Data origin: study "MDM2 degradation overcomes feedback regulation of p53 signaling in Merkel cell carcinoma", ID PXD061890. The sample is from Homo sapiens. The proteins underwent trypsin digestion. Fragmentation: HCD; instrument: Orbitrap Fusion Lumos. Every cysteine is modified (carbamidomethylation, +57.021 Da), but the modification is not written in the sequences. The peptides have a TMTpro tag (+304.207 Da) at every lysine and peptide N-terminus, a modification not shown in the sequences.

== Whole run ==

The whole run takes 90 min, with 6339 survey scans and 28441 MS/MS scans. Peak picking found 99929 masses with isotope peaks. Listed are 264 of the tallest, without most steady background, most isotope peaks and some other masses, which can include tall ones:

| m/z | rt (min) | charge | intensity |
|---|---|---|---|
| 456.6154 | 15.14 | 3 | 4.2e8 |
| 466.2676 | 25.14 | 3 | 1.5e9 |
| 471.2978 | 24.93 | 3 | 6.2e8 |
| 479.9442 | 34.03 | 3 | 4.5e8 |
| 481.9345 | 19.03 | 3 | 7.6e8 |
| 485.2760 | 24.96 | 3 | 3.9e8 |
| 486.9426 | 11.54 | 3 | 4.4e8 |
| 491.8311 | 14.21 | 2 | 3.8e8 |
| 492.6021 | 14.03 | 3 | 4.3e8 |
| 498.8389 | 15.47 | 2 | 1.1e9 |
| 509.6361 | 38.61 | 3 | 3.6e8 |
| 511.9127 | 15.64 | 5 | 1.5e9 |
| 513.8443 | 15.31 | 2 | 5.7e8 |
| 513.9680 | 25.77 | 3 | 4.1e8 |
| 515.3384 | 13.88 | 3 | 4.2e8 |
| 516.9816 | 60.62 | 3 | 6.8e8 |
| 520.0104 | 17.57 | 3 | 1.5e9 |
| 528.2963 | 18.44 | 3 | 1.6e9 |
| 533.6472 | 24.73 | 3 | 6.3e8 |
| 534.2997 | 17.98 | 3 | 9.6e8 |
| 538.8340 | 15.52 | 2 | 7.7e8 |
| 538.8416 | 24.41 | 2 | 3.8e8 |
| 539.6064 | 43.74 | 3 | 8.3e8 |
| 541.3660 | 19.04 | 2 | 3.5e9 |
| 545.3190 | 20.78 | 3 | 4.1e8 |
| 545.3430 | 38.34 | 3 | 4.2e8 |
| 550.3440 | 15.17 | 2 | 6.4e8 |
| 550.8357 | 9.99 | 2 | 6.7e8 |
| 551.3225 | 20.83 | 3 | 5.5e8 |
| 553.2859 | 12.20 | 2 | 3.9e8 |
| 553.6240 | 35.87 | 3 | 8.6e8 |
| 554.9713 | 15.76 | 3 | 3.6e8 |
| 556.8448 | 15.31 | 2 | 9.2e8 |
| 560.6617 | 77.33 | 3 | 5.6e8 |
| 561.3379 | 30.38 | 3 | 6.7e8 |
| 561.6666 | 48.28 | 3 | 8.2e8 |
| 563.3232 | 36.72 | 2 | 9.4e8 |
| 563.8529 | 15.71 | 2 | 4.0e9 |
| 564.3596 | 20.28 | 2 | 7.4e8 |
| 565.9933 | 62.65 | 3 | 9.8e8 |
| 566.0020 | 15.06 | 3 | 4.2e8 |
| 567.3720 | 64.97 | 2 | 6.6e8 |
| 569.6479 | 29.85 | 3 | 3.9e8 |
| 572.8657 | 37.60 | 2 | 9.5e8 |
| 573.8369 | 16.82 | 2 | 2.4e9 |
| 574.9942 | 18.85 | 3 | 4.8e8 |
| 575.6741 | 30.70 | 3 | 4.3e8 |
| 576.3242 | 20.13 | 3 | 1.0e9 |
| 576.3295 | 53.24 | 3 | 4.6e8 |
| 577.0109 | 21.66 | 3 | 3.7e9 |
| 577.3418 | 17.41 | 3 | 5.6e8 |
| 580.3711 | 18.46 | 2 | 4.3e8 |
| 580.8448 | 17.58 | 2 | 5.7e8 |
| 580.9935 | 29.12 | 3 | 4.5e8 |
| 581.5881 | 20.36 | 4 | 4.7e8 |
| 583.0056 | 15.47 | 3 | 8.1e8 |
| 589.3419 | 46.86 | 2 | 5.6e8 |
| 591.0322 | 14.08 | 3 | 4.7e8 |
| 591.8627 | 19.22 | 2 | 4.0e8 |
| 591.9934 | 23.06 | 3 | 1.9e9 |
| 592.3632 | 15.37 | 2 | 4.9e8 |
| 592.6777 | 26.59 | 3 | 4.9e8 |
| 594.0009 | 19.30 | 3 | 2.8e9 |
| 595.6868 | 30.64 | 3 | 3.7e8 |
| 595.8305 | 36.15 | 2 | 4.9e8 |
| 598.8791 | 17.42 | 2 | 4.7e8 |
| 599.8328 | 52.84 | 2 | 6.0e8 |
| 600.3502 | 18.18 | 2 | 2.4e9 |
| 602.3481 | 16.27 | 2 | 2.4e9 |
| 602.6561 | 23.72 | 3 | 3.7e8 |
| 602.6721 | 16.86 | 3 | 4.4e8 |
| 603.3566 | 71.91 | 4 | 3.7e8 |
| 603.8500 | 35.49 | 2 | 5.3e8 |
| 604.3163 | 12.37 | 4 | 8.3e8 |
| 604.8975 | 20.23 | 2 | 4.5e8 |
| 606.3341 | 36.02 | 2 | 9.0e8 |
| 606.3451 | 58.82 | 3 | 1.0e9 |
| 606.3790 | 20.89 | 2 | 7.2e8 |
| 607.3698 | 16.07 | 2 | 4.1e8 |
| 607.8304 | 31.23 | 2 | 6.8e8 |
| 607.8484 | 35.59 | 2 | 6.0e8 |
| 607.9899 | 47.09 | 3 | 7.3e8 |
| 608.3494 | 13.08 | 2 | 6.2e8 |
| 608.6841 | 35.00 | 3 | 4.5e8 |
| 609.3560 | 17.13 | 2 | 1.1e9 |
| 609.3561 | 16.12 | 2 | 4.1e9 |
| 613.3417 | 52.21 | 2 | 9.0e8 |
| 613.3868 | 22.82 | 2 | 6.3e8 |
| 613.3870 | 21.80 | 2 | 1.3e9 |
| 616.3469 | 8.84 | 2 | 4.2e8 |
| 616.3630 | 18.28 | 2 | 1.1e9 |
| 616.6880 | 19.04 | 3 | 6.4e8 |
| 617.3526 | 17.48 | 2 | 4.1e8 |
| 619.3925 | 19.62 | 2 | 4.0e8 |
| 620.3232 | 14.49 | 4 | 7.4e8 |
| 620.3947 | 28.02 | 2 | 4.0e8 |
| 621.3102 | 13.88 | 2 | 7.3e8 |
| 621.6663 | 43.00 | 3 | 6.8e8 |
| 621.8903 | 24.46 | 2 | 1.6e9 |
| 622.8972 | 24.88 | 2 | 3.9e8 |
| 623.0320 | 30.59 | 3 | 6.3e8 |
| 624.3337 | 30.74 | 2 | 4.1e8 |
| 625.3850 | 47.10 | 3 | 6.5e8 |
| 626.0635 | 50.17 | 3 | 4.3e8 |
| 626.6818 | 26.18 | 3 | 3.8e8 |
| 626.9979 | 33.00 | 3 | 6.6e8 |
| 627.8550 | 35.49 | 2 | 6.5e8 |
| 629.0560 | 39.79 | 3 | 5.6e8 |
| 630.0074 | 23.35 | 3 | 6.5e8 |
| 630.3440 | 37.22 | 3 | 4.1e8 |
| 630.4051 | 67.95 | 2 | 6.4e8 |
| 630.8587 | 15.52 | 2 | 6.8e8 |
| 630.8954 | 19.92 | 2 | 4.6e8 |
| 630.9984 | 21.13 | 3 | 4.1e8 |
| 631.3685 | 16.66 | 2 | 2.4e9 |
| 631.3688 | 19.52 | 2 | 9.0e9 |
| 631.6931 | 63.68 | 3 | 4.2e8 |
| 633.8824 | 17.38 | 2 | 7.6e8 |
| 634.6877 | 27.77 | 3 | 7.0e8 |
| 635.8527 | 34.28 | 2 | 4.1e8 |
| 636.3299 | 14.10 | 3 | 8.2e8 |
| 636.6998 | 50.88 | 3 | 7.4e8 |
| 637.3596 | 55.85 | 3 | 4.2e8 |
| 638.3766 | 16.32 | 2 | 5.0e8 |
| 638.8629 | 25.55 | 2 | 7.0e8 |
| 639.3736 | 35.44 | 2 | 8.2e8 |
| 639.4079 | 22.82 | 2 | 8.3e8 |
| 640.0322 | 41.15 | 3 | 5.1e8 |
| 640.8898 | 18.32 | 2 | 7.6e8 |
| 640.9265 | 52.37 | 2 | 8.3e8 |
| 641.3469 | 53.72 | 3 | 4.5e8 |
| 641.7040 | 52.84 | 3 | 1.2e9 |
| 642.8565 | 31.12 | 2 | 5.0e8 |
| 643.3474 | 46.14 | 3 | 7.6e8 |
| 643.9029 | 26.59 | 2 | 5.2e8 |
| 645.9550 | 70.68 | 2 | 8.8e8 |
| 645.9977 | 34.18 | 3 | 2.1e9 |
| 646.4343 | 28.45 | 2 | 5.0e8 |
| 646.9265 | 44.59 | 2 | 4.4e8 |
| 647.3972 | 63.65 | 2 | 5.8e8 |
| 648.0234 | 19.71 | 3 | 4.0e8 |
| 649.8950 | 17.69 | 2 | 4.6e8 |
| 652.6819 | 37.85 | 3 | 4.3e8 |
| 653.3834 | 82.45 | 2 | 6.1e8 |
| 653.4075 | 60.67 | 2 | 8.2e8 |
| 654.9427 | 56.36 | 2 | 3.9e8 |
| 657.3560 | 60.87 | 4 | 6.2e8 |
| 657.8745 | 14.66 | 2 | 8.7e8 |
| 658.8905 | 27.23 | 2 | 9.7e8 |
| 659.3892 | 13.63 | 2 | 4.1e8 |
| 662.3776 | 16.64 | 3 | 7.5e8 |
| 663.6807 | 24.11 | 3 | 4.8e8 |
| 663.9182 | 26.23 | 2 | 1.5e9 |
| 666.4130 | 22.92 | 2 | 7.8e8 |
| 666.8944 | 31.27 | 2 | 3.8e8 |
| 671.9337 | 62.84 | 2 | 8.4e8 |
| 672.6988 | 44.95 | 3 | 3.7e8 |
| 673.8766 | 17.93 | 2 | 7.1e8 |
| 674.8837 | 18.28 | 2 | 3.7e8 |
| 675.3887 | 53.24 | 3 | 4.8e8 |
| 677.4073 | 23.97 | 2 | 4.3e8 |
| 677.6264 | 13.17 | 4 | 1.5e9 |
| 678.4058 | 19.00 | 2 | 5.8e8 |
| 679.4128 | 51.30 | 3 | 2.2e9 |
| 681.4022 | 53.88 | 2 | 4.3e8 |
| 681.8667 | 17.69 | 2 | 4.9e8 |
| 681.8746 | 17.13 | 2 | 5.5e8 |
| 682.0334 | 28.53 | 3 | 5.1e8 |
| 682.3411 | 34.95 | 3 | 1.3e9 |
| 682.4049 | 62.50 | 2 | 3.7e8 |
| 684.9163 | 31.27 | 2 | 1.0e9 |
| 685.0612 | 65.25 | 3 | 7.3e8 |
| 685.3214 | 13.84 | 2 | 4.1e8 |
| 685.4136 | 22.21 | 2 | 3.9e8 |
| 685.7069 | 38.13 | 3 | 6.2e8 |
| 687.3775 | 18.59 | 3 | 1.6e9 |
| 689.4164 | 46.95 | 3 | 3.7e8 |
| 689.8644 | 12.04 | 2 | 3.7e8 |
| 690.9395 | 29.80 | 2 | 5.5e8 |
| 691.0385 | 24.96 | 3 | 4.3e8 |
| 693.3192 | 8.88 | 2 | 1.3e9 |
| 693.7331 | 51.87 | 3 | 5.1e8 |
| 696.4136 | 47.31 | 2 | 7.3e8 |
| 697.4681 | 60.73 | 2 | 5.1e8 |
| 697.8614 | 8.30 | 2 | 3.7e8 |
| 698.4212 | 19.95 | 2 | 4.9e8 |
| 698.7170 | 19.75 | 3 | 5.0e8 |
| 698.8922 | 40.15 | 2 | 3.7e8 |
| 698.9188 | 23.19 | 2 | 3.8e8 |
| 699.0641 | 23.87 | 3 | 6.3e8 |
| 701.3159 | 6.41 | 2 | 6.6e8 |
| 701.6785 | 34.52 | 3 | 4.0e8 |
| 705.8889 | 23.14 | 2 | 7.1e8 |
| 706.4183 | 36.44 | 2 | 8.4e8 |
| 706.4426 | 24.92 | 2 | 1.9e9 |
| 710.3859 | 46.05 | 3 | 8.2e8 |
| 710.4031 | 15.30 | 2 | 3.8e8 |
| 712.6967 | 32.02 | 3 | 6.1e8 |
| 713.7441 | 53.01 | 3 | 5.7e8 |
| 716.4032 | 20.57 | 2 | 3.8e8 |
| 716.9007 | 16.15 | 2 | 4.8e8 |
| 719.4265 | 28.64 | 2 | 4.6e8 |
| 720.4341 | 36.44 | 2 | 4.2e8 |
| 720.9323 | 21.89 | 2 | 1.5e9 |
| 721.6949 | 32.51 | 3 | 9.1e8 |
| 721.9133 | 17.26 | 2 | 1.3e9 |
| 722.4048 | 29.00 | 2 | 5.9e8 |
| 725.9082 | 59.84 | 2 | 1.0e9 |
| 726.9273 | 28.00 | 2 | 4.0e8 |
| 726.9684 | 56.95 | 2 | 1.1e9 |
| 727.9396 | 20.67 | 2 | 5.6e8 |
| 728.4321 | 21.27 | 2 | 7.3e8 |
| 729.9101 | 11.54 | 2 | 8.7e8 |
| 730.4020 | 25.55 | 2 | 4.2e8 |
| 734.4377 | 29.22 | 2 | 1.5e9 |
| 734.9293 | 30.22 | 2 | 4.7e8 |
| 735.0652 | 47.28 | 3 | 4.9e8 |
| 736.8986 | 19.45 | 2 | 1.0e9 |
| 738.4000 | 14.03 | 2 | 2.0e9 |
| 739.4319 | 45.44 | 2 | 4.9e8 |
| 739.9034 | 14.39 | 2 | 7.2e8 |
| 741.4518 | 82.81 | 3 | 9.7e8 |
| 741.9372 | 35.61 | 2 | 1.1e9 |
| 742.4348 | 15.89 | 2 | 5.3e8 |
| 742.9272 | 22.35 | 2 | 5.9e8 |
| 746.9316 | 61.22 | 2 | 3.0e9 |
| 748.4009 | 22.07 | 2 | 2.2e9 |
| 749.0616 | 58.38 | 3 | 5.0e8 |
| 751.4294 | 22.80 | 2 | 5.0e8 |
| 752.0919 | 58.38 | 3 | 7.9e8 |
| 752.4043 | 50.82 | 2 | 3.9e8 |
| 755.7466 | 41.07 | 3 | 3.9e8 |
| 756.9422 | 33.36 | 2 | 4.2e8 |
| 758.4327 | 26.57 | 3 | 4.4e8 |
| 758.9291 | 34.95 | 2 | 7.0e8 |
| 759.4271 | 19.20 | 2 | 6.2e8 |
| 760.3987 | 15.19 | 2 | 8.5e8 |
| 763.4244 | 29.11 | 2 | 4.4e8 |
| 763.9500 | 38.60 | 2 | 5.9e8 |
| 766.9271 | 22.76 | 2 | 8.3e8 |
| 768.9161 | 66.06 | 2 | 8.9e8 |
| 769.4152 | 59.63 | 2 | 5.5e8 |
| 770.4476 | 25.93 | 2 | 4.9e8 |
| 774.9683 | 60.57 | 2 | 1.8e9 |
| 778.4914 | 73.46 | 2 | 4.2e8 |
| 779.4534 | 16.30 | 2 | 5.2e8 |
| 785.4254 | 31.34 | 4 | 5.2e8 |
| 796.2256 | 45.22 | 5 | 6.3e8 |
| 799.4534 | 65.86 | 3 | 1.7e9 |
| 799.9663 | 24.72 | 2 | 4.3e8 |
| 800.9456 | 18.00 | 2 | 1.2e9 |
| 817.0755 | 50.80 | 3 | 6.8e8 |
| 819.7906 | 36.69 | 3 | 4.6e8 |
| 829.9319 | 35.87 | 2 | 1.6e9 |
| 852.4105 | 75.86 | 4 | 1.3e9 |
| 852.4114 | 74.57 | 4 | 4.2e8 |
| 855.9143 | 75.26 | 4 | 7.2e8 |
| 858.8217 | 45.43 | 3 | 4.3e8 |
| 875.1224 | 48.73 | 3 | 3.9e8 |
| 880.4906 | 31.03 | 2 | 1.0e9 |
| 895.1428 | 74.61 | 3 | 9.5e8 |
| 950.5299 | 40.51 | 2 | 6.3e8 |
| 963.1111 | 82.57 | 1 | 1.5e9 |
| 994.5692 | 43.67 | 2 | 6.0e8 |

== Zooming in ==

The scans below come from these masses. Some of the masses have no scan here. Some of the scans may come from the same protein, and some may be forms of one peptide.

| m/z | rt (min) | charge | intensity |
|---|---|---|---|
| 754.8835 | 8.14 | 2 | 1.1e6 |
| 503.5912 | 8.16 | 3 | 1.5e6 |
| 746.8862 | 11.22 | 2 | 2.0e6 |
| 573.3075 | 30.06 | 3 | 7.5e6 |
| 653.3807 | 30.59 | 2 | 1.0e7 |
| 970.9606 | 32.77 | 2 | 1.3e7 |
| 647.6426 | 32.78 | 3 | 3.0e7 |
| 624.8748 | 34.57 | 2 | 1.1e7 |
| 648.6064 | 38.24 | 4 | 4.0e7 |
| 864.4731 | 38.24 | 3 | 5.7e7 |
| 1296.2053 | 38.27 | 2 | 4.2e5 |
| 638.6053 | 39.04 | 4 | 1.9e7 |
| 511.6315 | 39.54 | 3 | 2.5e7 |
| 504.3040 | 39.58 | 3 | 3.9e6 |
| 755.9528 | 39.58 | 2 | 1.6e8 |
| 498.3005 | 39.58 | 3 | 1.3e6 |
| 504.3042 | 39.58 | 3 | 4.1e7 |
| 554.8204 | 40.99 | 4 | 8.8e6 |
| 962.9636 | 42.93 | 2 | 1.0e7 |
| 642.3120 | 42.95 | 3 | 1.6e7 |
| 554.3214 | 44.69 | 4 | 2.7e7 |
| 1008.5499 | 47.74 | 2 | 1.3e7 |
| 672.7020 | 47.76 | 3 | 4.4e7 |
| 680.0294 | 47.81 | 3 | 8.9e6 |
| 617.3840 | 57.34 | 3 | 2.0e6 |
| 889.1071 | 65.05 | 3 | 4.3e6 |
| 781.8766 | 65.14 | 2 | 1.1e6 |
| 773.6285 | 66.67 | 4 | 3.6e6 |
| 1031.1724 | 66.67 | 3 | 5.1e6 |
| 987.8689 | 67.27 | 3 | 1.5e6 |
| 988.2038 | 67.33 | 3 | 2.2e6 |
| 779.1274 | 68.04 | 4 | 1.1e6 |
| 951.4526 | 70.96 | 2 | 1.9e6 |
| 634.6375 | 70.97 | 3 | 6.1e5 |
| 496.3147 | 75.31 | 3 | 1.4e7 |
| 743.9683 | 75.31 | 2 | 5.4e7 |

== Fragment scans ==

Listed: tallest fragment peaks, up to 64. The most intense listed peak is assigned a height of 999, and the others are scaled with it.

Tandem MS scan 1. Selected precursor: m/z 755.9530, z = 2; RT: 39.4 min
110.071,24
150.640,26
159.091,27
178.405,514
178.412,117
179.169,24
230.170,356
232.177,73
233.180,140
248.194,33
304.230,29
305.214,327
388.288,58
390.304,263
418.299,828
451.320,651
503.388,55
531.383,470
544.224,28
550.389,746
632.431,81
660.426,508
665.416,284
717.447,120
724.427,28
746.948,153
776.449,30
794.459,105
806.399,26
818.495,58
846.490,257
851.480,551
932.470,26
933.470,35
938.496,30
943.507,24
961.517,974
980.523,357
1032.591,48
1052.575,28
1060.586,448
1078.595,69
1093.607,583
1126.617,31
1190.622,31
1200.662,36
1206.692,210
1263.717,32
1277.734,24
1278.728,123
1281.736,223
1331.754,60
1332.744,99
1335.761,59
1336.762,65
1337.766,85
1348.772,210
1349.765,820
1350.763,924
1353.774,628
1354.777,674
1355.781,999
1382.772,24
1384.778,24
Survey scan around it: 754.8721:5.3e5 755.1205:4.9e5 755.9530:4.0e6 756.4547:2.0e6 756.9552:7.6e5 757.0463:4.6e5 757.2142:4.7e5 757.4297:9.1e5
Possible sequences:
- LLEGEDVK | confident
Source protein: Keratin, type I cytoskeletal 20 (KRT20, P35900) (or a close relative)
Explained peaks:
mz,ion
451.320,y1
550.389,y2
665.416,y3
794.459,y4
851.480,y5
980.523,y6
1093.607,y7
418.299,b1
531.383,b2
660.426,b3
717.447,b4
846.490,b5
961.517,b6
1060.586,b7
776.449,y4-18
943.507,b6-18
390.304,a1
503.388,a2
632.431,a3
818.495,a5
1032.591,a7
746.948,prec-18(2+)
305.214,tag ion

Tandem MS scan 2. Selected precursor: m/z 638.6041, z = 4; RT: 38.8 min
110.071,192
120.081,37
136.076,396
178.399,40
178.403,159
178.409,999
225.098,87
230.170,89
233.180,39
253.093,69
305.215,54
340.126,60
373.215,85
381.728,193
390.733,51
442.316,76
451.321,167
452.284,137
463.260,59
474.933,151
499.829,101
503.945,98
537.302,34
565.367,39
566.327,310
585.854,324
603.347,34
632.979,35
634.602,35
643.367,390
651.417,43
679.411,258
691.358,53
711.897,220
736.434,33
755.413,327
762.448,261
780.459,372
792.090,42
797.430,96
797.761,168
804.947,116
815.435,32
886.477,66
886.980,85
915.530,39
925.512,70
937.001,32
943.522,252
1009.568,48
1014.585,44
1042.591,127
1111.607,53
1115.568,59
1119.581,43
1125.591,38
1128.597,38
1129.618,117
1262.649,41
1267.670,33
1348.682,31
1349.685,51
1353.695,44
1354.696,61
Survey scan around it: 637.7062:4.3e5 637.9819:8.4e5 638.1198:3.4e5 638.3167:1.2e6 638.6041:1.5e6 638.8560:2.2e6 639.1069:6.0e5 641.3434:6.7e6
Possible sequences:
- FNLTYVSHDGDDKK | confident
Source protein: Threonine--tRNA ligase 1, cytoplasmic (TARS1, P26639)
Explained peaks:
mz,ion
451.321,y1
442.316,y2(2+)
499.829,y3(2+)
585.854,y5(2+)
643.367,y6(2+)
711.897,y7(2+)
474.933,y7(3+)
755.413,y8(2+)
503.945,y8(3+)
804.947,y9(2+)
886.477,y10(2+)
937.001,y11(2+)
452.284,b1
566.327,b2
679.411,b3
780.459,b4
943.522,b5
1042.591,b6
1129.618,b7
691.358,b9(2+)
762.448,b4-18
925.512,b5-18
1111.607,b7-18
651.417,a3
915.530,a5
225.098,SH internal
253.093,HD internal
340.126,SHD internal
110.071,imm H
120.081,imm F
136.076,imm Y
305.215,tag ion
886.980,y10(2+) M+1

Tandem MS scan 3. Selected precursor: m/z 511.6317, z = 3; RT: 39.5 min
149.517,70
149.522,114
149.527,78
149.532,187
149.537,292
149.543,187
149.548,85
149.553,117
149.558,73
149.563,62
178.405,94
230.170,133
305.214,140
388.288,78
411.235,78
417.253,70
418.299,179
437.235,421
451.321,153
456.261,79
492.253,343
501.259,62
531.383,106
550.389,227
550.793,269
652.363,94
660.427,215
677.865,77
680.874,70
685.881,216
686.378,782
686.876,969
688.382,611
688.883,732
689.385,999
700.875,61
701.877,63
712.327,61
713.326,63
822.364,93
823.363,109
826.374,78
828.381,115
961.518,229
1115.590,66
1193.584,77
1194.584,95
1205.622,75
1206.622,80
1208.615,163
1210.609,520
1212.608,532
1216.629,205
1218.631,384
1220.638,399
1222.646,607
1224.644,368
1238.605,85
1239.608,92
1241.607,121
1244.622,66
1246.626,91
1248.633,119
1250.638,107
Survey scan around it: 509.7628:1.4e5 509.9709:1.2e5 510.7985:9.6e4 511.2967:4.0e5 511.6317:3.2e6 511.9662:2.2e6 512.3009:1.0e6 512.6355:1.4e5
Possible sequences:
- LLEGEDVK + a sodium ion in place of a proton (+21.982 Da) (site open) | possible
Source protein: Keratin, type I cytoskeletal 20 (KRT20, P35900) (or a close relative), if the peptide is right
Explained peaks:
mz,ion
451.321,y1
550.389,y2
437.235,y5(2+)
1115.590,y7
418.299,b1
531.383,b2
660.427,b3
305.214,tag ion

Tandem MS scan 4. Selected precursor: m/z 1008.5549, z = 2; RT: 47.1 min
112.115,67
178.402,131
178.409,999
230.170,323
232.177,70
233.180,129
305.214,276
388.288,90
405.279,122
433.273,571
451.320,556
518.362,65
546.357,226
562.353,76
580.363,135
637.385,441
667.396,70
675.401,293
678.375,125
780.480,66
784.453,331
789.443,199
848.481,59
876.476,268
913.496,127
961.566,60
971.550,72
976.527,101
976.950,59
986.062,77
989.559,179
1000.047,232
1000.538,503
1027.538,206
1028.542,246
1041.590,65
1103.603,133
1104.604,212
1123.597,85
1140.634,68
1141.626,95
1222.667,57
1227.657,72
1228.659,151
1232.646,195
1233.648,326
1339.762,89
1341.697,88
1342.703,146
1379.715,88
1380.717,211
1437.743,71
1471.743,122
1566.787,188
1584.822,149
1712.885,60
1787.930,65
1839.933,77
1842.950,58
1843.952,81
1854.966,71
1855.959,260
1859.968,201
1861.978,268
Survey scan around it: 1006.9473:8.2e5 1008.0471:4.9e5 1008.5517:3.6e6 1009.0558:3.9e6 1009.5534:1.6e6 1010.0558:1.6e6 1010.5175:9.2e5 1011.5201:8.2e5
Possible sequences:
- QLENSLNEFGEK | probable
Source protein: Threonine--tRNA ligase 1, cytoplasmic (TARS1, P26639)
Explained peaks:
mz,ion
451.320,y1
580.363,y2
637.385,y3
784.453,y4
913.496,y5
1027.538,y6
1227.657,y8
1341.697,y9
433.273,b1
546.357,b2
675.401,b3
789.443,b4
876.476,b5
989.559,b6
1103.603,b7
1232.646,b8
1379.715,b9
562.353,y2-18
1123.597,y7-17
1566.787,y11-17
971.550,b6-18
405.279,a1
518.362,a2
848.481,a5
961.566,a6
305.214,tag ion
1028.542,y6 M+1

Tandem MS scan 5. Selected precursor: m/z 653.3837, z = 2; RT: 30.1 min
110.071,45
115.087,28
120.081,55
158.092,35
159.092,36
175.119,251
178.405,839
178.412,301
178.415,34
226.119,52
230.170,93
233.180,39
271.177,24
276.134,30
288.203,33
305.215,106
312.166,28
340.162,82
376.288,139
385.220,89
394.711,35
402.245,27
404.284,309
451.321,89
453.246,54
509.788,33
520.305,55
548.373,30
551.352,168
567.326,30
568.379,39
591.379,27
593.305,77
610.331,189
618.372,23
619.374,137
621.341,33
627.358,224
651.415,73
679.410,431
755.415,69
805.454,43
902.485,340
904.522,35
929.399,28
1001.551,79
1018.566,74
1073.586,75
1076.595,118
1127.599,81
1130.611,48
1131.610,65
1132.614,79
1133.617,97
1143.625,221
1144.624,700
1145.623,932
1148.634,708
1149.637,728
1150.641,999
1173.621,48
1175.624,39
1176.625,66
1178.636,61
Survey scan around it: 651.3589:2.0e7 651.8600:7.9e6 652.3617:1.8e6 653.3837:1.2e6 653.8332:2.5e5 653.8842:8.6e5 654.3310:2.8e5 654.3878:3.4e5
Possible sequences:
- VFQPQNLR | confident
Source protein: Probable proline--tRNA ligase, mitochondrial (PARS2, Q7L3T8)
Explained peaks:
mz,ion
175.119,y1
288.203,y2
402.245,y3
627.358,y5
755.415,y6
902.485,y7
404.284,b1
551.352,b2
679.410,b3
904.522,b5
1018.566,b6
158.092,y1-17
271.177,y2-17
385.220,y3-17
610.331,y5-17
376.288,a1
651.415,a3
340.162,PQN internal
453.246,PQNL internal
120.081,imm F
305.215,tag ion

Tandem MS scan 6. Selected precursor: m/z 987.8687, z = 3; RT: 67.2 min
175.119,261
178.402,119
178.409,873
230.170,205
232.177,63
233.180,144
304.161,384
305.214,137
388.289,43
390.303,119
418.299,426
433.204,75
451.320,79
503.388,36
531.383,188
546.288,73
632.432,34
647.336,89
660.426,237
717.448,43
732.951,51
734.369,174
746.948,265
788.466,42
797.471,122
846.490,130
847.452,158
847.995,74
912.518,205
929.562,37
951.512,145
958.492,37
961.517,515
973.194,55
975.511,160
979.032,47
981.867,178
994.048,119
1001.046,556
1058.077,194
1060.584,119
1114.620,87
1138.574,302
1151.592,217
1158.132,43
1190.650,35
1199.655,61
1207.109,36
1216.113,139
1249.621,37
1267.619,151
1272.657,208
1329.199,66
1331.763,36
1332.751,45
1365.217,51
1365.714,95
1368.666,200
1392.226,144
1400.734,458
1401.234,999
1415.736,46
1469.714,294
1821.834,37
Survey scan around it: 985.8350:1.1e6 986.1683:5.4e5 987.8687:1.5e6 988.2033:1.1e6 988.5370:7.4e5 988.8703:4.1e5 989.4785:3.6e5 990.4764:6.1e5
Relative to scan 1, the neutral mass is about 1450.69 Da heavier. The peaks in common include scan 1's b1, b2, b3, b4, b5, b6 and b7.
Possible sequences:
- LLEGEDVKTTEYQLSTLEER | confident
Source protein: Keratin, type I cytoskeletal 20 (KRT20, P35900) (or a close relative)
Explained peaks:
mz,ion
175.119,y1
304.161,y2
433.204,y3
546.288,y4
647.336,y5
734.369,y6
847.452,y7
975.511,y8
1138.574,y9
1267.619,y10
1368.666,y11
1469.714,y12
951.512,y13(2+)
1001.046,y14(2+)
1151.592,y17(2+)
1216.113,y18(2+)
1272.657,y19(2+)
418.299,b1
531.383,b2
660.426,b3
717.448,b4
846.490,b5
961.517,b6
1060.584,b7
746.948,b8(2+)
797.471,b9(2+)
847.995,b10(2+)
912.518,b11(2+)
994.048,b12(2+)
1058.077,b13(2+)
1114.620,b14(2+)
1158.132,b15(2+)
958.492,y8-17
1207.109,y18-18(2+)
788.466,b9-18(2+)
1199.655,b16-18(2+)
390.303,a1
503.388,a2
632.432,a3
981.867,prec-18(3+)
305.214,tag ion

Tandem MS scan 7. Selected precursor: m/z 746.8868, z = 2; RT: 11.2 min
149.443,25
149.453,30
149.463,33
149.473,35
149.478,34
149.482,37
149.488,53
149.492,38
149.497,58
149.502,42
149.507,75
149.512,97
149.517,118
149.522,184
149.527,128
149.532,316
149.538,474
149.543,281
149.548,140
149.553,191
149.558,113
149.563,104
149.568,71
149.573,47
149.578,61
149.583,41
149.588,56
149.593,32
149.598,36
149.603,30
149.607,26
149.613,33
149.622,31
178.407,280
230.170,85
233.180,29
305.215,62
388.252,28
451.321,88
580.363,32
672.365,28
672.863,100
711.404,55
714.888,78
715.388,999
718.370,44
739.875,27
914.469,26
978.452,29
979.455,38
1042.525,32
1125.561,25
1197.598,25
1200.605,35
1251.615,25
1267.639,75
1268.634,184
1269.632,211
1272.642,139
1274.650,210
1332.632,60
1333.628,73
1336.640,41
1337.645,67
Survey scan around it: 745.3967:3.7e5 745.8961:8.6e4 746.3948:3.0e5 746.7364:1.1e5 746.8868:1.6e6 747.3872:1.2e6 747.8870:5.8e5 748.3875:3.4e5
Possible sequences:
- M[+15.9949]QSDMEK | probable
Source protein: Zinc finger protein RFP (TRIM27, P14373)
Explained peaks:
mz,ion
451.321,y1
580.363,y2
711.404,y3
718.370,b4-64
978.452,b6-64
714.888,prec-64(2+)
305.215,tag ion

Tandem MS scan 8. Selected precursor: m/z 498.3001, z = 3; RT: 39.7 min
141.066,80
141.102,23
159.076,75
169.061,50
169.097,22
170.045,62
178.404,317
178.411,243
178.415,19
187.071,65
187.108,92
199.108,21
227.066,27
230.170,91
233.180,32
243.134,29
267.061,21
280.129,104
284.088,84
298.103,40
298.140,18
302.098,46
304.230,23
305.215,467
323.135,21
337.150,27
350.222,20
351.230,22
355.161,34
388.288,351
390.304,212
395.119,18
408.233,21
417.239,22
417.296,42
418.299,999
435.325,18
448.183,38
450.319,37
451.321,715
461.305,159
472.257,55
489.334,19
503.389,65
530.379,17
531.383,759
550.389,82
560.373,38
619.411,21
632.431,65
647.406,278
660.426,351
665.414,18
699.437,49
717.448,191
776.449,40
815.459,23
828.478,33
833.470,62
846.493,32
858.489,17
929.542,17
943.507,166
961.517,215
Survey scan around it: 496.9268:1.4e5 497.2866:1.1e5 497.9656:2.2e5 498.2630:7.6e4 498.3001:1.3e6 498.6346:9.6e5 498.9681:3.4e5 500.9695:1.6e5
Against scan 1, this peptide measures about 18.01 Da lighter. The peaks in common include that scan's b1, b2, b3, b4, b5, y1 and y2. Shifted by that mass: that scan's b6 to 943.507, y3 to 647.406, y4 to 776.449, y5 to 833.470.
Possible sequences:
- LLEGED[-18.0106]VK | likely
- LLEGE[-18.0106]DVK | unlikely
Source protein: Keratin, type I cytoskeletal 20 (KRT20, P35900) (or a close relative)
Explained peaks (best match):
mz,ion
451.321,y1
550.389,y2
647.406,y3
776.449,y4
833.470,y5
417.239,y5(2+)
418.299,b1
531.383,b2
660.426,b3
717.448,b4
846.493,b5
943.507,b6
815.459,y5-18
408.233,y5-18(2+)
699.437,b4-18
828.478,b5-18
390.304,a1
503.389,a2
632.431,a3
159.076,EG-28 internal
169.061,EG-18 internal
187.071,EG internal
227.066,ED[-18.0106] internal
243.134,LE internal
284.088,GED[-18.0106] internal
305.215,tag ion

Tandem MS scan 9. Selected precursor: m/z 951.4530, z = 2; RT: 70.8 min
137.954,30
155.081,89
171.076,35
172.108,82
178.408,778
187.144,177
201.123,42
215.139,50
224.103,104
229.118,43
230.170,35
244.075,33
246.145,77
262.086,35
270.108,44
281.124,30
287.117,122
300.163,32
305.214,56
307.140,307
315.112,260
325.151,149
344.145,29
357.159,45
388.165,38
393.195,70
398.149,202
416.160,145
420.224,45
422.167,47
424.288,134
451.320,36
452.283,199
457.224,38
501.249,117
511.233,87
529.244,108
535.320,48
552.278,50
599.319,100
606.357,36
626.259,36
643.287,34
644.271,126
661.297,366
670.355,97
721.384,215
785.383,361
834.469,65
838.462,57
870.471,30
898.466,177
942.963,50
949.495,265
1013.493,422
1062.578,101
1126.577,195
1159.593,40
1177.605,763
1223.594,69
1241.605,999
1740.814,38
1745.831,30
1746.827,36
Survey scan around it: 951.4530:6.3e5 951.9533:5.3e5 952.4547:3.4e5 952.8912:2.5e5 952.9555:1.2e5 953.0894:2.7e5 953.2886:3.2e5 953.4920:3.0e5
Possible sequences:
- FM[+15.9949]ADIDLDPGCTLN | confident
Source protein: Threonine--tRNA ligase 1, cytoplasmic (TARS1, P26639)
Explained peaks:
mz,ion
246.145,y2
661.297,y6
452.283,b1
599.319,b2
670.355,b3
785.383,b4
898.466,b5
1013.493,b6
1126.577,b7
1241.605,b8
229.118,y2-17
643.287,y6-18
644.271,y6-17
535.320,b2-64
606.357,b3-64
721.384,b4-64
834.469,b5-64
949.495,b6-64
1062.578,b7-64
1177.605,b8-64
1223.594,b8-18
424.288,a1
870.471,a5
270.108,DPG internal
315.112,PGC internal
344.145,DID internal
416.160,PGCT internal
529.244,PGCTL internal
305.214,tag ion

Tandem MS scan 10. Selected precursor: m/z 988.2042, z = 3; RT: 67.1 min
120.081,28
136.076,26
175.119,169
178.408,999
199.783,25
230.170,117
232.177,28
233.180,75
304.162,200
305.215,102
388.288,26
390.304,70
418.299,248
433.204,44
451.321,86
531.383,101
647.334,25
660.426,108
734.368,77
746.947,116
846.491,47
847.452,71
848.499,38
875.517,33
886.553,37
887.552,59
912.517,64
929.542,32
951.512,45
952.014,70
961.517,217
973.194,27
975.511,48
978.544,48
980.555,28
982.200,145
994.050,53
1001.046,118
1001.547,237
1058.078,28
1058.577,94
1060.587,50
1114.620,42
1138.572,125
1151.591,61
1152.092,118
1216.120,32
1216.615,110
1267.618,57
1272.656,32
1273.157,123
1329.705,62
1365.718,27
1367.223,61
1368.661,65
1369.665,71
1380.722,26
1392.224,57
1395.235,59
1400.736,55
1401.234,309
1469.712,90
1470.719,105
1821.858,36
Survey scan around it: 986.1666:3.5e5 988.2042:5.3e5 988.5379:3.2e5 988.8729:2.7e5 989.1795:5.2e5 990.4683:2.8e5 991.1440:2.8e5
Possible sequences:
- LLEGEDVKTTEYQLSTLEER at M+1 | confident
Source protein: Keratin, type I cytoskeletal 20 (KRT20, P35900) (or a close relative)
Explained peaks:
mz,ion
175.119,y1
304.162,y2
433.204,y3
647.334,y5
734.368,y6
847.452,y7
975.511,y8
1138.572,y9
1267.618,y10
1368.661,y11
1469.712,y12
951.512,y13(2+)
1001.046,y14(2+)
1151.591,y17(2+)
1216.120,y18(2+)
1272.656,y19(2+)
418.299,b1
531.383,b2
660.426,b3
846.491,b5
961.517,b6
1060.587,b7
746.947,b8(2+)
912.517,b11(2+)
994.050,b12(2+)
1058.078,b13(2+)
1114.620,b14(2+)
390.304,a1
982.200,prec-17(3+)
136.076,imm Y
305.215,tag ion
952.014,y13(2+) M+1
1001.547,y14(2+) M+1
1058.577,b13(2+) M+1
1152.092,y17(2+) M+1
1216.615,y18(2+) M+1
1273.157,y19(2+) M+1
1369.665,y11 M+1
1470.719,y12 M+1

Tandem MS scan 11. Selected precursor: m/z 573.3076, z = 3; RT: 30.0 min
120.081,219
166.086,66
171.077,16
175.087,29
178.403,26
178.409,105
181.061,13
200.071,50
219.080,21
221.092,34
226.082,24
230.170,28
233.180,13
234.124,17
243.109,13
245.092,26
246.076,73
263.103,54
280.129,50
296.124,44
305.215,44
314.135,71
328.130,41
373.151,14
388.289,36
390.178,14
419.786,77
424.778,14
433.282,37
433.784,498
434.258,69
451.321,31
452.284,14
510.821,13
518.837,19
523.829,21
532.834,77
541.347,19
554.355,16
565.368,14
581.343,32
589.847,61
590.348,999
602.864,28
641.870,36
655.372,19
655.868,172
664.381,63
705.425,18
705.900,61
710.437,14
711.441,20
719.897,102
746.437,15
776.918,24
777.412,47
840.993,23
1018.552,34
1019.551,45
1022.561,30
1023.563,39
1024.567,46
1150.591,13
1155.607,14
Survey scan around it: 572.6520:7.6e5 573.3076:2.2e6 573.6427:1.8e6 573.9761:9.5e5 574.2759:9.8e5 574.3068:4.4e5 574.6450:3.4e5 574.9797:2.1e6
Possible sequences:
- EKPTDMQNF | confident
Source protein: SWI/SNF complex subunit SMARCC2 (SMARCC2, Q8TAQ2)
Explained peaks:
mz,ion
166.086,y1
280.129,y2
434.258,b1
433.784,b2(2+)
532.834,b4(2+)
590.348,b5(2+)
655.868,b6(2+)
719.897,b7(2+)
776.918,b8(2+)
263.103,y2-17
390.178,y3-18
424.778,b2-18(2+)
523.829,b4-18(2+)
581.343,b5-18(2+)
243.109,QN internal
296.124,PTD-18 internal
314.135,PTD internal
746.437,KPTD internal
120.081,imm F
305.215,tag ion

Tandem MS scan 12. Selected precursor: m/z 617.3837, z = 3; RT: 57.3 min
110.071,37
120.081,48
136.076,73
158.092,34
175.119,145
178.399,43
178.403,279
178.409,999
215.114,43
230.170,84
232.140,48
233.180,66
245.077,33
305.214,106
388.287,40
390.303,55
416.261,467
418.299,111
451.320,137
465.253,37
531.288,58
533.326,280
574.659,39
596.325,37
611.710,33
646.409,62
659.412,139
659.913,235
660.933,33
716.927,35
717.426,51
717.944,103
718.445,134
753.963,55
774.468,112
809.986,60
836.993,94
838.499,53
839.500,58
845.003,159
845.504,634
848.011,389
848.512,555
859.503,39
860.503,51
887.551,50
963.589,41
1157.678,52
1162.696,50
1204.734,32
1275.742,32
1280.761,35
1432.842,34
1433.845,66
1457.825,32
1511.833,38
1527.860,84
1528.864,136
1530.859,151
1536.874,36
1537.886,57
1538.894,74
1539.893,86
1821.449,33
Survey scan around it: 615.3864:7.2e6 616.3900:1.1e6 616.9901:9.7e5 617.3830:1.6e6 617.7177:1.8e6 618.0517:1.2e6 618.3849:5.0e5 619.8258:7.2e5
Possible sequences:
- IDIQIKDAIGR | confident
Source protein: Threonine--tRNA ligase 1, cytoplasmic (TARS1, P26639)
Explained peaks:
mz,ion
175.119,y1
232.140,y2
416.261,y4
531.288,y5
963.589,y6
1204.734,y8
659.412,y9(2+)
1432.842,y10
716.927,y10(2+)
418.299,b1
533.326,b2
646.409,b3
774.468,b4
887.551,b5
717.944,b7(2+)
158.092,y1-17
215.114,y2-17
390.303,a1
611.710,prec-17(3+)
305.214,tag ion
717.426,y10(2+) M+1
718.445,b7(2+) M+1

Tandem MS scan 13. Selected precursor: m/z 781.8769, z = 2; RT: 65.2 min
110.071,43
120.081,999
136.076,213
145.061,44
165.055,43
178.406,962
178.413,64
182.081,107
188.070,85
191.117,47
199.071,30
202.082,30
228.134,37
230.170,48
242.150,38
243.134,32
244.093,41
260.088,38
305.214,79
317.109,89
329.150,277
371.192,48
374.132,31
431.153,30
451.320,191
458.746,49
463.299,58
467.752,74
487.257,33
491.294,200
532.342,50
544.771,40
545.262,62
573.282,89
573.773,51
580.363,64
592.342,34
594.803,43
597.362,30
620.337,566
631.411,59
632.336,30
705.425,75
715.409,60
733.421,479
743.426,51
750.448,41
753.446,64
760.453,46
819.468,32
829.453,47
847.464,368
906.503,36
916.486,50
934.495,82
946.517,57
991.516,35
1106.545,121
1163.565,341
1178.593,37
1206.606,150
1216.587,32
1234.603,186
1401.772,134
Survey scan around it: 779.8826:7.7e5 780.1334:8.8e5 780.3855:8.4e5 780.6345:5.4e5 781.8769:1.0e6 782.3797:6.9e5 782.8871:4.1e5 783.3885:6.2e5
Possible sequences:
- WELNSGDGAFY | confident
Source protein: Threonine--tRNA ligase 1, cytoplasmic (TARS1, P26639)
Explained peaks:
mz,ion
182.081,y1
329.150,y2
491.294,b1
620.337,b2
733.421,b3
847.464,b4
934.495,b5
991.516,b6
1106.545,b7
1163.565,b8
1234.603,b9
715.409,b3-18
829.453,b4-18
916.486,b5-18
1216.587,b9-18
463.299,a1
592.342,a2
705.425,a3
819.468,a4
906.503,a5
1206.606,a9
145.061,SG internal
202.082,NS internal
228.134,LN internal
243.134,EL internal
244.093,DGA internal
260.088,SGD internal
317.109,SGDG internal
374.132,NSGD internal
120.081,imm F
136.076,imm Y
305.214,tag ion

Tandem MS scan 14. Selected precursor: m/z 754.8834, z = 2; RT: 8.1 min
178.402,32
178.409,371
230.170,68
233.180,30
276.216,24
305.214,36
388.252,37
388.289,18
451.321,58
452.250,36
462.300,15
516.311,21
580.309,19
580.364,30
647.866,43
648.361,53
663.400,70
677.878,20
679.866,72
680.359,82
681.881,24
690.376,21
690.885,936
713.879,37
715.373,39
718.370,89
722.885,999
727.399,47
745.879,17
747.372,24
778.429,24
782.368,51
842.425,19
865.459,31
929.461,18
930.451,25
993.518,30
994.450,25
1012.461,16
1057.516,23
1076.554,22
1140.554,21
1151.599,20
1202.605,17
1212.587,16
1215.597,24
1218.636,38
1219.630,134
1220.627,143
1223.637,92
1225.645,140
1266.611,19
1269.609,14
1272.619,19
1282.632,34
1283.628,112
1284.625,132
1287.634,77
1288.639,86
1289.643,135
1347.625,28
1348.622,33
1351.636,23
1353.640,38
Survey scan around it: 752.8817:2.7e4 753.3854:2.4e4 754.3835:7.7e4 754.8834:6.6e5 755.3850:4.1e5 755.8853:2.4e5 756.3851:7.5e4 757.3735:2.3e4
Relative to scan 7, this peptide measures about 15.99 Da heavier. Shared peaks include scan 7's y1 and y2. Moved by the same mass: that scan's y3 to 727.399.
Possible sequences:
- M[+15.9949]QSDM[+15.9949]EK | probable
Source protein: Zinc finger protein RFP (TRIM27, P14373)
Explained peaks:
mz,ion
451.321,y1
580.364,y2
727.399,y3
842.425,y4
929.461,y5
1057.516,y6
452.250,b1
580.309,b2
782.368,b4
663.400,y3-64
778.429,y4-64
865.459,y5-64
993.518,y6-64
516.311,b2-64
718.370,b4-64
994.450,b6-64
722.885,prec-64(2+)
745.879,prec-18(2+)
305.214,tag ion

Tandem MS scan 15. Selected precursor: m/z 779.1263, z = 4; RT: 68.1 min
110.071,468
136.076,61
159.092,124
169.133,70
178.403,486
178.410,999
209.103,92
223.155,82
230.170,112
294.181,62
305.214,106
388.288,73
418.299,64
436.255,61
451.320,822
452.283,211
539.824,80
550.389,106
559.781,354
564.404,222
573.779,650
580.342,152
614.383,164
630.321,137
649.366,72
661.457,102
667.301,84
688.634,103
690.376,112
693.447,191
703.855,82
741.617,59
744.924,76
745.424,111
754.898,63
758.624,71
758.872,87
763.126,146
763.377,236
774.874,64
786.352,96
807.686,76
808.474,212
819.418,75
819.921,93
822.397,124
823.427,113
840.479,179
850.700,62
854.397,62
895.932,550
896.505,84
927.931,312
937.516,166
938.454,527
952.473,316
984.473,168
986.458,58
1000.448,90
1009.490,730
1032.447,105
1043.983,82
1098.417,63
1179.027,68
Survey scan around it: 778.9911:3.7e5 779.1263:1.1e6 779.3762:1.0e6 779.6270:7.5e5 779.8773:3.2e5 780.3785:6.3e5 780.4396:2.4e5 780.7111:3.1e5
Possible sequences:
- FQQDDAHIFCAM[+15.9949]EQIEDEIK with a sodium ion in place of a proton (+21.982 Da) (unlocalised) | probable
Source protein: Threonine--tRNA ligase 1, cytoplasmic (TARS1, P26639)
Explained peaks:
mz,ion
451.320,y1
564.404,y2
693.447,y3
808.474,y4
937.516,y5
854.397,y11(2+)
927.931,y12(2+)
984.473,y13(2+)
452.283,b1
580.342,b2
823.427,b4
938.454,b5
1009.490,b6
573.779,b7(2+)
630.321,b8(2+)
703.855,b9(2+)
1032.447,b14(2+)
822.397,y11-64(2+)
895.932,y12-64(2+)
952.473,y13-64(2+)
763.126,prec-64(4+)
774.874,prec-17(4+)
209.103,AH internal
110.071,imm H
305.214,tag ion
763.377,prec-64(4+) M+1

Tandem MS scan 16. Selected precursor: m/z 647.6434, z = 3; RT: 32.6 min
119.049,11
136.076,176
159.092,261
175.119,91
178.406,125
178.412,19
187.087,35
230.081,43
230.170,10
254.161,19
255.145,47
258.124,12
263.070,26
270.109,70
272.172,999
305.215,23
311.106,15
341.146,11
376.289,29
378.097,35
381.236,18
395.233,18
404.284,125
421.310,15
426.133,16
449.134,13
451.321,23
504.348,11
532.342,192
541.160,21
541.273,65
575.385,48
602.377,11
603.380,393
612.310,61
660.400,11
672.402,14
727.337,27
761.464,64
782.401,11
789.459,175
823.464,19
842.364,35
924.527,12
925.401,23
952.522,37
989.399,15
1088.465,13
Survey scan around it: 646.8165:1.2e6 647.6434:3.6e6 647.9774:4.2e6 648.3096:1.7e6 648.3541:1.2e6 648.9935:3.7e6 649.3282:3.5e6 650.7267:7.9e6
Possible sequences:
- VQAWYM[+15.9949]DDAPGDPR | confident
Source protein: Acireductone dioxygenase (ADI1, Q9BV57)
Explained peaks:
mz,ion
175.119,y1
272.172,y2
541.273,y5
612.310,y6
727.337,y7
842.364,y8
989.399,y9
404.284,b1
532.342,b2
603.380,b3
789.459,b4
952.522,b5
254.161,y2-18
255.145,y2-17
925.401,y9-64
1088.465,y10-64
376.289,a1
504.348,a2
575.385,a3
761.464,a4
924.527,a5
258.124,AW internal
263.070,M[+15.9949]D internal
270.109,PGD internal
311.106,YM[+15.9949] internal
341.146,DAPG internal
378.097,M[+15.9949]DD internal
426.133,YM[+15.9949]D internal
449.134,M[+15.9949]DDA internal
541.160,YM[+15.9949]DD internal
136.076,imm Y
159.092,imm W
305.215,tag ion

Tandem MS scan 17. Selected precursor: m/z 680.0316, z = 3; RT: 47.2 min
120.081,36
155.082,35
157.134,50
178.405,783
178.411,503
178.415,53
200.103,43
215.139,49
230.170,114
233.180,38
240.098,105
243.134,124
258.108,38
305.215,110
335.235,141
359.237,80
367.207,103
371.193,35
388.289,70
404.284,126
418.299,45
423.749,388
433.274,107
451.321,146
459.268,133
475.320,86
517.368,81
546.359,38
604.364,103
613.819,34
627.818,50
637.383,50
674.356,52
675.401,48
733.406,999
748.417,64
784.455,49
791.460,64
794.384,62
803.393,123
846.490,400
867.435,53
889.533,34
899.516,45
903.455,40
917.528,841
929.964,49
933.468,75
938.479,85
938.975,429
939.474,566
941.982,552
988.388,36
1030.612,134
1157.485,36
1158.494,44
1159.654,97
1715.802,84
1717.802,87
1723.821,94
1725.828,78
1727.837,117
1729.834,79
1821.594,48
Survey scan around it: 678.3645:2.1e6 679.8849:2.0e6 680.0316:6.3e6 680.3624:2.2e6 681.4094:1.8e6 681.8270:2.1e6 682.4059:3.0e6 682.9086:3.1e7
Possible sequences:
- QLENSLNEFGEK plus a sodium ion in place of a proton (+21.982 Da), site not determined | unlikely
Source protein: Threonine--tRNA ligase 1, cytoplasmic (TARS1, P26639), if the peptide is right
Explained peaks:
mz,ion
451.321,y1
637.383,y3
784.455,y4
433.274,b1
546.359,b2
675.401,b3
674.356,prec-17(3+)
120.081,imm F
305.215,tag ion

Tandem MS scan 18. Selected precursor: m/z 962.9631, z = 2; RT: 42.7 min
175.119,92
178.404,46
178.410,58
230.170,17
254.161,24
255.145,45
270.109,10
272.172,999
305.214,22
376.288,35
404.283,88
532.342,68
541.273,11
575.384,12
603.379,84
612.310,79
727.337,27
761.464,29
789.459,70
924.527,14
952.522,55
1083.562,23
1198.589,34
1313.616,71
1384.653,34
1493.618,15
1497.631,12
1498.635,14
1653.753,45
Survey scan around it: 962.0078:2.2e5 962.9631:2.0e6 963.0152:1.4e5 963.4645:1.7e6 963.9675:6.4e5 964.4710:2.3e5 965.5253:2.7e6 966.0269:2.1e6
Relative to scan 16, the neutral mass is about 16.00 Da lighter. Shared peaks include that scan's b3, b4, b5, y1, y2, y5, y6 and y7.
Possible sequences:
- VQAWYMDDAPGDPR | confident
Source protein: Acireductone dioxygenase (ADI1, Q9BV57)
Explained peaks:
mz,ion
175.119,y1
272.172,y2
541.273,y5
612.310,y6
727.337,y7
404.283,b1
532.342,b2
603.379,b3
789.459,b4
952.522,b5
1083.562,b6
1198.589,b7
1313.616,b8
1384.653,b9
1653.753,b12
254.161,y2-18
255.145,y2-17
376.288,a1
575.384,a3
761.464,a4
924.527,a5
270.109,PGD internal
305.214,tag ion

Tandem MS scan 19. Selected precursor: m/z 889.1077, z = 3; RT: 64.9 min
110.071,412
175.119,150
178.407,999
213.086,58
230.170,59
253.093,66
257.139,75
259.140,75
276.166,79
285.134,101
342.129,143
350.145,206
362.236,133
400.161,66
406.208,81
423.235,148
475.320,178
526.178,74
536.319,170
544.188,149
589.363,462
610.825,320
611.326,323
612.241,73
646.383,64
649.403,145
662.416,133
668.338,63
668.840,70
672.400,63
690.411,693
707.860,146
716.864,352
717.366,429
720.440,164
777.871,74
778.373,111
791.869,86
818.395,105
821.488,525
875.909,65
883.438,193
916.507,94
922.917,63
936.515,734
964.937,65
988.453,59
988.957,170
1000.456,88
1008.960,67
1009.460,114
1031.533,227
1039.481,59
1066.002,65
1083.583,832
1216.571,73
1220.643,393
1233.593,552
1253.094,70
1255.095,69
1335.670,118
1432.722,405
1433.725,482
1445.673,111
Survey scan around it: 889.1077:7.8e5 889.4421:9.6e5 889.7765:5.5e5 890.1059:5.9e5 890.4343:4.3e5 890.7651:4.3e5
Possible sequences:
- GLNTPEDSDPDHFDTAILFTR | confident
Source protein: A disintegrin and metalloproteinase with thrombospondin motifs 4 (ADAMTS4, O75173)
Explained peaks:
mz,ion
175.119,y1
276.166,y2
423.235,y3
536.319,y4
649.403,y5
720.440,y6
821.488,y7
936.515,y8
1083.583,y9
1220.643,y10
610.825,y10(2+)
1335.670,y11
668.338,y11(2+)
1432.722,y12
716.864,y12(2+)
988.453,y17(2+)
362.236,b1
475.320,b2
589.363,b3
690.411,b4
916.507,b6
1031.533,b7
1233.593,b9
1445.673,b11
791.869,b12(2+)
922.917,b14(2+)
1008.960,b16(2+)
259.140,y2-17
406.208,y3-17
707.860,y12-18(2+)
672.400,b4-18
1216.571,b9-17
662.416,a4
883.438,prec-17(3+)
213.086,DP internal
253.093,DH internal
257.139,HF-28 internal
285.134,HF internal
342.129,PED internal
350.145,PDH internal
400.161,DHF internal
544.188,PEDSD internal
612.241,PDHFD internal
110.071,imm H
611.326,y10(2+) M+1
668.840,y11(2+) M+1
717.366,y12(2+) M+1
1009.460,b16(2+) M+1
1433.725,y12 M+1

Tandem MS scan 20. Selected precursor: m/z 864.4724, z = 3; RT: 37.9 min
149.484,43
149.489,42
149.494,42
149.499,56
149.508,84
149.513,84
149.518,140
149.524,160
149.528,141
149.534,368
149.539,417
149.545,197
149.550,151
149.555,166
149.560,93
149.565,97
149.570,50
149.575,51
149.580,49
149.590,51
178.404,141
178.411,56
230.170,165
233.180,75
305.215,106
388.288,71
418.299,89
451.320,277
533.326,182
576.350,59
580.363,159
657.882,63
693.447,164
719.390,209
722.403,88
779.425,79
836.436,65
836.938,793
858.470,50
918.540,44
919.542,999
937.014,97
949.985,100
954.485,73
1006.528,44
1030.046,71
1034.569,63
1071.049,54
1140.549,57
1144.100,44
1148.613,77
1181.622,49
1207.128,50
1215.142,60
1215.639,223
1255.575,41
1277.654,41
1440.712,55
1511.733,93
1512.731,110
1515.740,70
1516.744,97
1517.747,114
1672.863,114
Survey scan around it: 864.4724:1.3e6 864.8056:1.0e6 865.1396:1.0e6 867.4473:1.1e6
Possible sequences:
- LDADKYENDPELEK | confident
Source protein: Acireductone dioxygenase (ADI1, Q9BV57)
Explained peaks:
mz,ion
451.320,y1
580.363,y2
693.447,y3
919.542,y5
1034.569,y6
1148.613,y7
1277.654,y8
1440.712,y9
937.014,y10(2+)
1030.046,y12(2+)
418.299,b1
533.326,b2
719.390,b4
576.350,b5(2+)
657.882,b6(2+)
722.403,b7(2+)
779.425,b8(2+)
1672.863,b9
836.938,b9(2+)
949.985,b11(2+)
1006.528,b12(2+)
1071.049,b13(2+)
858.470,prec-18(3+)
305.215,tag ion

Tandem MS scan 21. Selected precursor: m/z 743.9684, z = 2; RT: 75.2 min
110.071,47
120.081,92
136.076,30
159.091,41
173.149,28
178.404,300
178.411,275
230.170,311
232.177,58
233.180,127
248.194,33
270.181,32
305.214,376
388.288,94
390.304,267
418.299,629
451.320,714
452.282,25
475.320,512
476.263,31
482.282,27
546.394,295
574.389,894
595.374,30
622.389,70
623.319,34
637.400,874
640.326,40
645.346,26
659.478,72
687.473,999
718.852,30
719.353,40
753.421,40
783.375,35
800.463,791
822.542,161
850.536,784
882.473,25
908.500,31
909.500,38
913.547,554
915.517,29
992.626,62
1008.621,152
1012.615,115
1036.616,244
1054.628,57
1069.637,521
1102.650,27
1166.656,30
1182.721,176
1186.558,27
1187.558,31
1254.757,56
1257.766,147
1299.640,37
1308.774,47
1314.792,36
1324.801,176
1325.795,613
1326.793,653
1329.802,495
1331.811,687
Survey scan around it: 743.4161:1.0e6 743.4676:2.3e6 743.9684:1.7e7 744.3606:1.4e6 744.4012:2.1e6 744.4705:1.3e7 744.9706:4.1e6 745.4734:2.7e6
Possible sequences:
- LGVLYWK | confident
Source protein: Acireductone dioxygenase (ADI1, Q9BV57)
Explained peaks:
mz,ion
451.320,y1
637.400,y2
800.463,y3
913.547,y4
1012.615,y5
1069.637,y6
418.299,b1
475.320,b2
574.389,b3
687.473,b4
850.536,b5
1036.616,b6
390.304,a1
546.394,a3
659.478,a4
822.542,a5
1008.621,a6
270.181,GVL internal
136.076,imm Y
159.091,imm W
305.214,tag ion

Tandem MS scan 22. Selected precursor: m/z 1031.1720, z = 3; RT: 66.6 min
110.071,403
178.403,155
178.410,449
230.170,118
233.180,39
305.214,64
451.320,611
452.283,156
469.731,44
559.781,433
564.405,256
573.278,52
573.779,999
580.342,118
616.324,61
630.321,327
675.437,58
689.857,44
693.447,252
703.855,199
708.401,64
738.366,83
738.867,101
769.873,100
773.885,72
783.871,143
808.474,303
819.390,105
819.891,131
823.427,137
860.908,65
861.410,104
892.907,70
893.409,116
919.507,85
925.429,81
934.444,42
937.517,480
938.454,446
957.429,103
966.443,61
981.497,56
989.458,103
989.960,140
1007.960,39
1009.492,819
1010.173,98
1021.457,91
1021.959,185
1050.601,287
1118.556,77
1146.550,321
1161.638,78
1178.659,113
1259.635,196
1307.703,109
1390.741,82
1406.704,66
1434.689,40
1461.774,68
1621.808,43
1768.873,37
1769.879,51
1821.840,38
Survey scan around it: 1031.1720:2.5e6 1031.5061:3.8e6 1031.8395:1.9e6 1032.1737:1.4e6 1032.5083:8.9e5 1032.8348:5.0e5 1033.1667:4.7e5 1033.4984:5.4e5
Compared with scan 15, the neutral mass is about 21.98 Da lighter. The peaks in common include that scan's b7(2+), b8(2+), b9(2+), y1, y2, y3, y4 and y5. Moved by the same mass, divided by the ion's charge: that scan's b14(2+) to 1021.457.
Possible sequences:
- FQQDDAHIFCAM[+15.9949]EQIEDEIK | confident
Source protein: Threonine--tRNA ligase 1, cytoplasmic (TARS1, P26639)
Explained peaks:
mz,ion
451.320,y1
564.405,y2
693.447,y3
808.474,y4
937.517,y5
1050.601,y6
1178.659,y7
1307.703,y8
452.283,b1
580.342,b2
708.401,b3
823.427,b4
938.454,b5
1009.492,b6
1146.550,b7
573.779,b7(2+)
1259.635,b8
630.321,b8(2+)
1406.704,b9
703.855,b9(2+)
783.871,b10(2+)
819.390,b11(2+)
892.907,b12(2+)
957.429,b13(2+)
1021.457,b14(2+)
675.437,y3-18
919.507,y5-18
1161.638,y7-17
1390.741,y9-64
1461.774,y10-64
1621.808,y11-64
1768.873,y12-64
981.497,a6
1118.556,a7
110.071,imm H
305.214,tag ion
819.891,b11(2+) M+1
893.409,b12(2+) M+1
1021.959,b14(2+) M+1
1769.879,y12-64 M+1

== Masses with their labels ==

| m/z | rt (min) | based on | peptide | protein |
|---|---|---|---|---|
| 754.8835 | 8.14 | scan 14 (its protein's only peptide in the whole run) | M[+15.9949]QSDM[+15.9949]EK | TRIM27 (rests on one peptide) |
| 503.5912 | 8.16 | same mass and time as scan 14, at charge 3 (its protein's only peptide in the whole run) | M[+15.9949]QSDM[+15.9949]EK | TRIM27 (rests on one peptide) |
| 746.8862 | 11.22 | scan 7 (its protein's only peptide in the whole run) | M[+15.9949]QSDMEK | TRIM27 (rests on one peptide) |
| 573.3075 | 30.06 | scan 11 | EKPTDMQNF | SMARCC2 |
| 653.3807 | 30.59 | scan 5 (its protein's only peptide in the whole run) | VFQPQNLR | PARS2 (rests on one peptide) |
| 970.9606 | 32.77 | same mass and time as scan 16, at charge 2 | VQAWYM[+15.9949]DDAPGDPR | ADI1 |
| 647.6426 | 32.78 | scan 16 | VQAWYM[+15.9949]DDAPGDPR | ADI1 |
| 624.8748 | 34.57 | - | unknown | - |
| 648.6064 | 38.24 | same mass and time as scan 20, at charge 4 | LDADKYENDPELEK | ADI1 |
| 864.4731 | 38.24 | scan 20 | LDADKYENDPELEK | ADI1 |
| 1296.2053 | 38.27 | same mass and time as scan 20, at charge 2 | LDADKYENDPELEK | ADI1 |
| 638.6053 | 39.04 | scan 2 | FNLTYVSHDGDDKK | TARS1 |
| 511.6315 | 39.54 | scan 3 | LLEGEDVK + a sodium ion in place of a proton (+21.982 Da) (site open) (only a guess) | KRT20 (or a close relative), if the peptide is right |
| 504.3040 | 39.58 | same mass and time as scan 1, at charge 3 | LLEGEDVK | KRT20 (or a close relative) |
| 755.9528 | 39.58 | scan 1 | LLEGEDVK | KRT20 (or a close relative) |
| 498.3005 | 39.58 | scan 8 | LLEGED[-18.0106]VK (site uncertain) | KRT20 (or a close relative) |
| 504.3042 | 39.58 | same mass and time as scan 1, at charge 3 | LLEGEDVK | KRT20 (or a close relative) |
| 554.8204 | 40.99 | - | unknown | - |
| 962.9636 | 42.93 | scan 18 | VQAWYMDDAPGDPR | ADI1 |
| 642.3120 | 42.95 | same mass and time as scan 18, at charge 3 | VQAWYMDDAPGDPR | ADI1 |
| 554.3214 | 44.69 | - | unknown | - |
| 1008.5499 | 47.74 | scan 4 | QLENSLNEFGEK | TARS1 |
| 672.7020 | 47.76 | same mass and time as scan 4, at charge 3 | QLENSLNEFGEK | TARS1 |
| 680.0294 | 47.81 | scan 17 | QLENSLNEFGEK + a sodium ion in place of a proton (+21.982 Da) (site open) (only a guess) | TARS1, if the peptide is right |
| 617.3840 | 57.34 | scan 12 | IDIQIKDAIGR | TARS1 |
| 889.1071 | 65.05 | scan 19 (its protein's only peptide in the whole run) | GLNTPEDSDPDHFDTAILFTR | ADAMTS4 (rests on one peptide) |
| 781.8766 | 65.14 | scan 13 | WELNSGDGAFY | TARS1 |
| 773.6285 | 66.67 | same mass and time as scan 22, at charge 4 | FQQDDAHIFCAM[+15.9949]EQIEDEIK | TARS1 |
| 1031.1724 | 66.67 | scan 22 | FQQDDAHIFCAM[+15.9949]EQIEDEIK | TARS1 |
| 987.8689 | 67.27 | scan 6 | LLEGEDVKTTEYQLSTLEER | KRT20 (or a close relative) |
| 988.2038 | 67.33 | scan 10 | LLEGEDVKTTEYQLSTLEER at M+1 | KRT20 (or a close relative) |
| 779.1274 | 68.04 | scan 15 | FQQDDAHIFCAM[+15.9949]EQIEDEIK + a sodium ion in place of a proton (+21.982 Da) (site open) | TARS1 |
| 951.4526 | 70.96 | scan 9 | FM[+15.9949]ADIDLDPGCTLN | TARS1 |
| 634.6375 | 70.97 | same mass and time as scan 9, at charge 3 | FM[+15.9949]ADIDLDPGCTLN | TARS1 |
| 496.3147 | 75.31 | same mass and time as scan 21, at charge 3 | LGVLYWK | ADI1 |
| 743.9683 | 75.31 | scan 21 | LGVLYWK | ADI1 |

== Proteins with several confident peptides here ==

- Scans 1, 6, 8 and 10: 2 peptides of Keratin, type I cytoskeletal 20 (KRT20, P35900). These scans cover residues 373-392 of its 424 residues. Scan 3 may belong here too.
- Scans 2, 4, 9, 12, 13, 15 and 22: 6 peptides of Threonine--tRNA ligase 1, cytoplasmic (TARS1, P26639). These scans cover residues 458-477, 518-540, 544-554, 571-584 and 646-659 of its 723 residues. Scan 17 may belong here too.
- Scans 16, 18, 20 and 21: 3 peptides of Acireductone dioxygenase (ADI1, Q9BV57). These scans cover residues 2-15 and 34-54 of its 179 residues.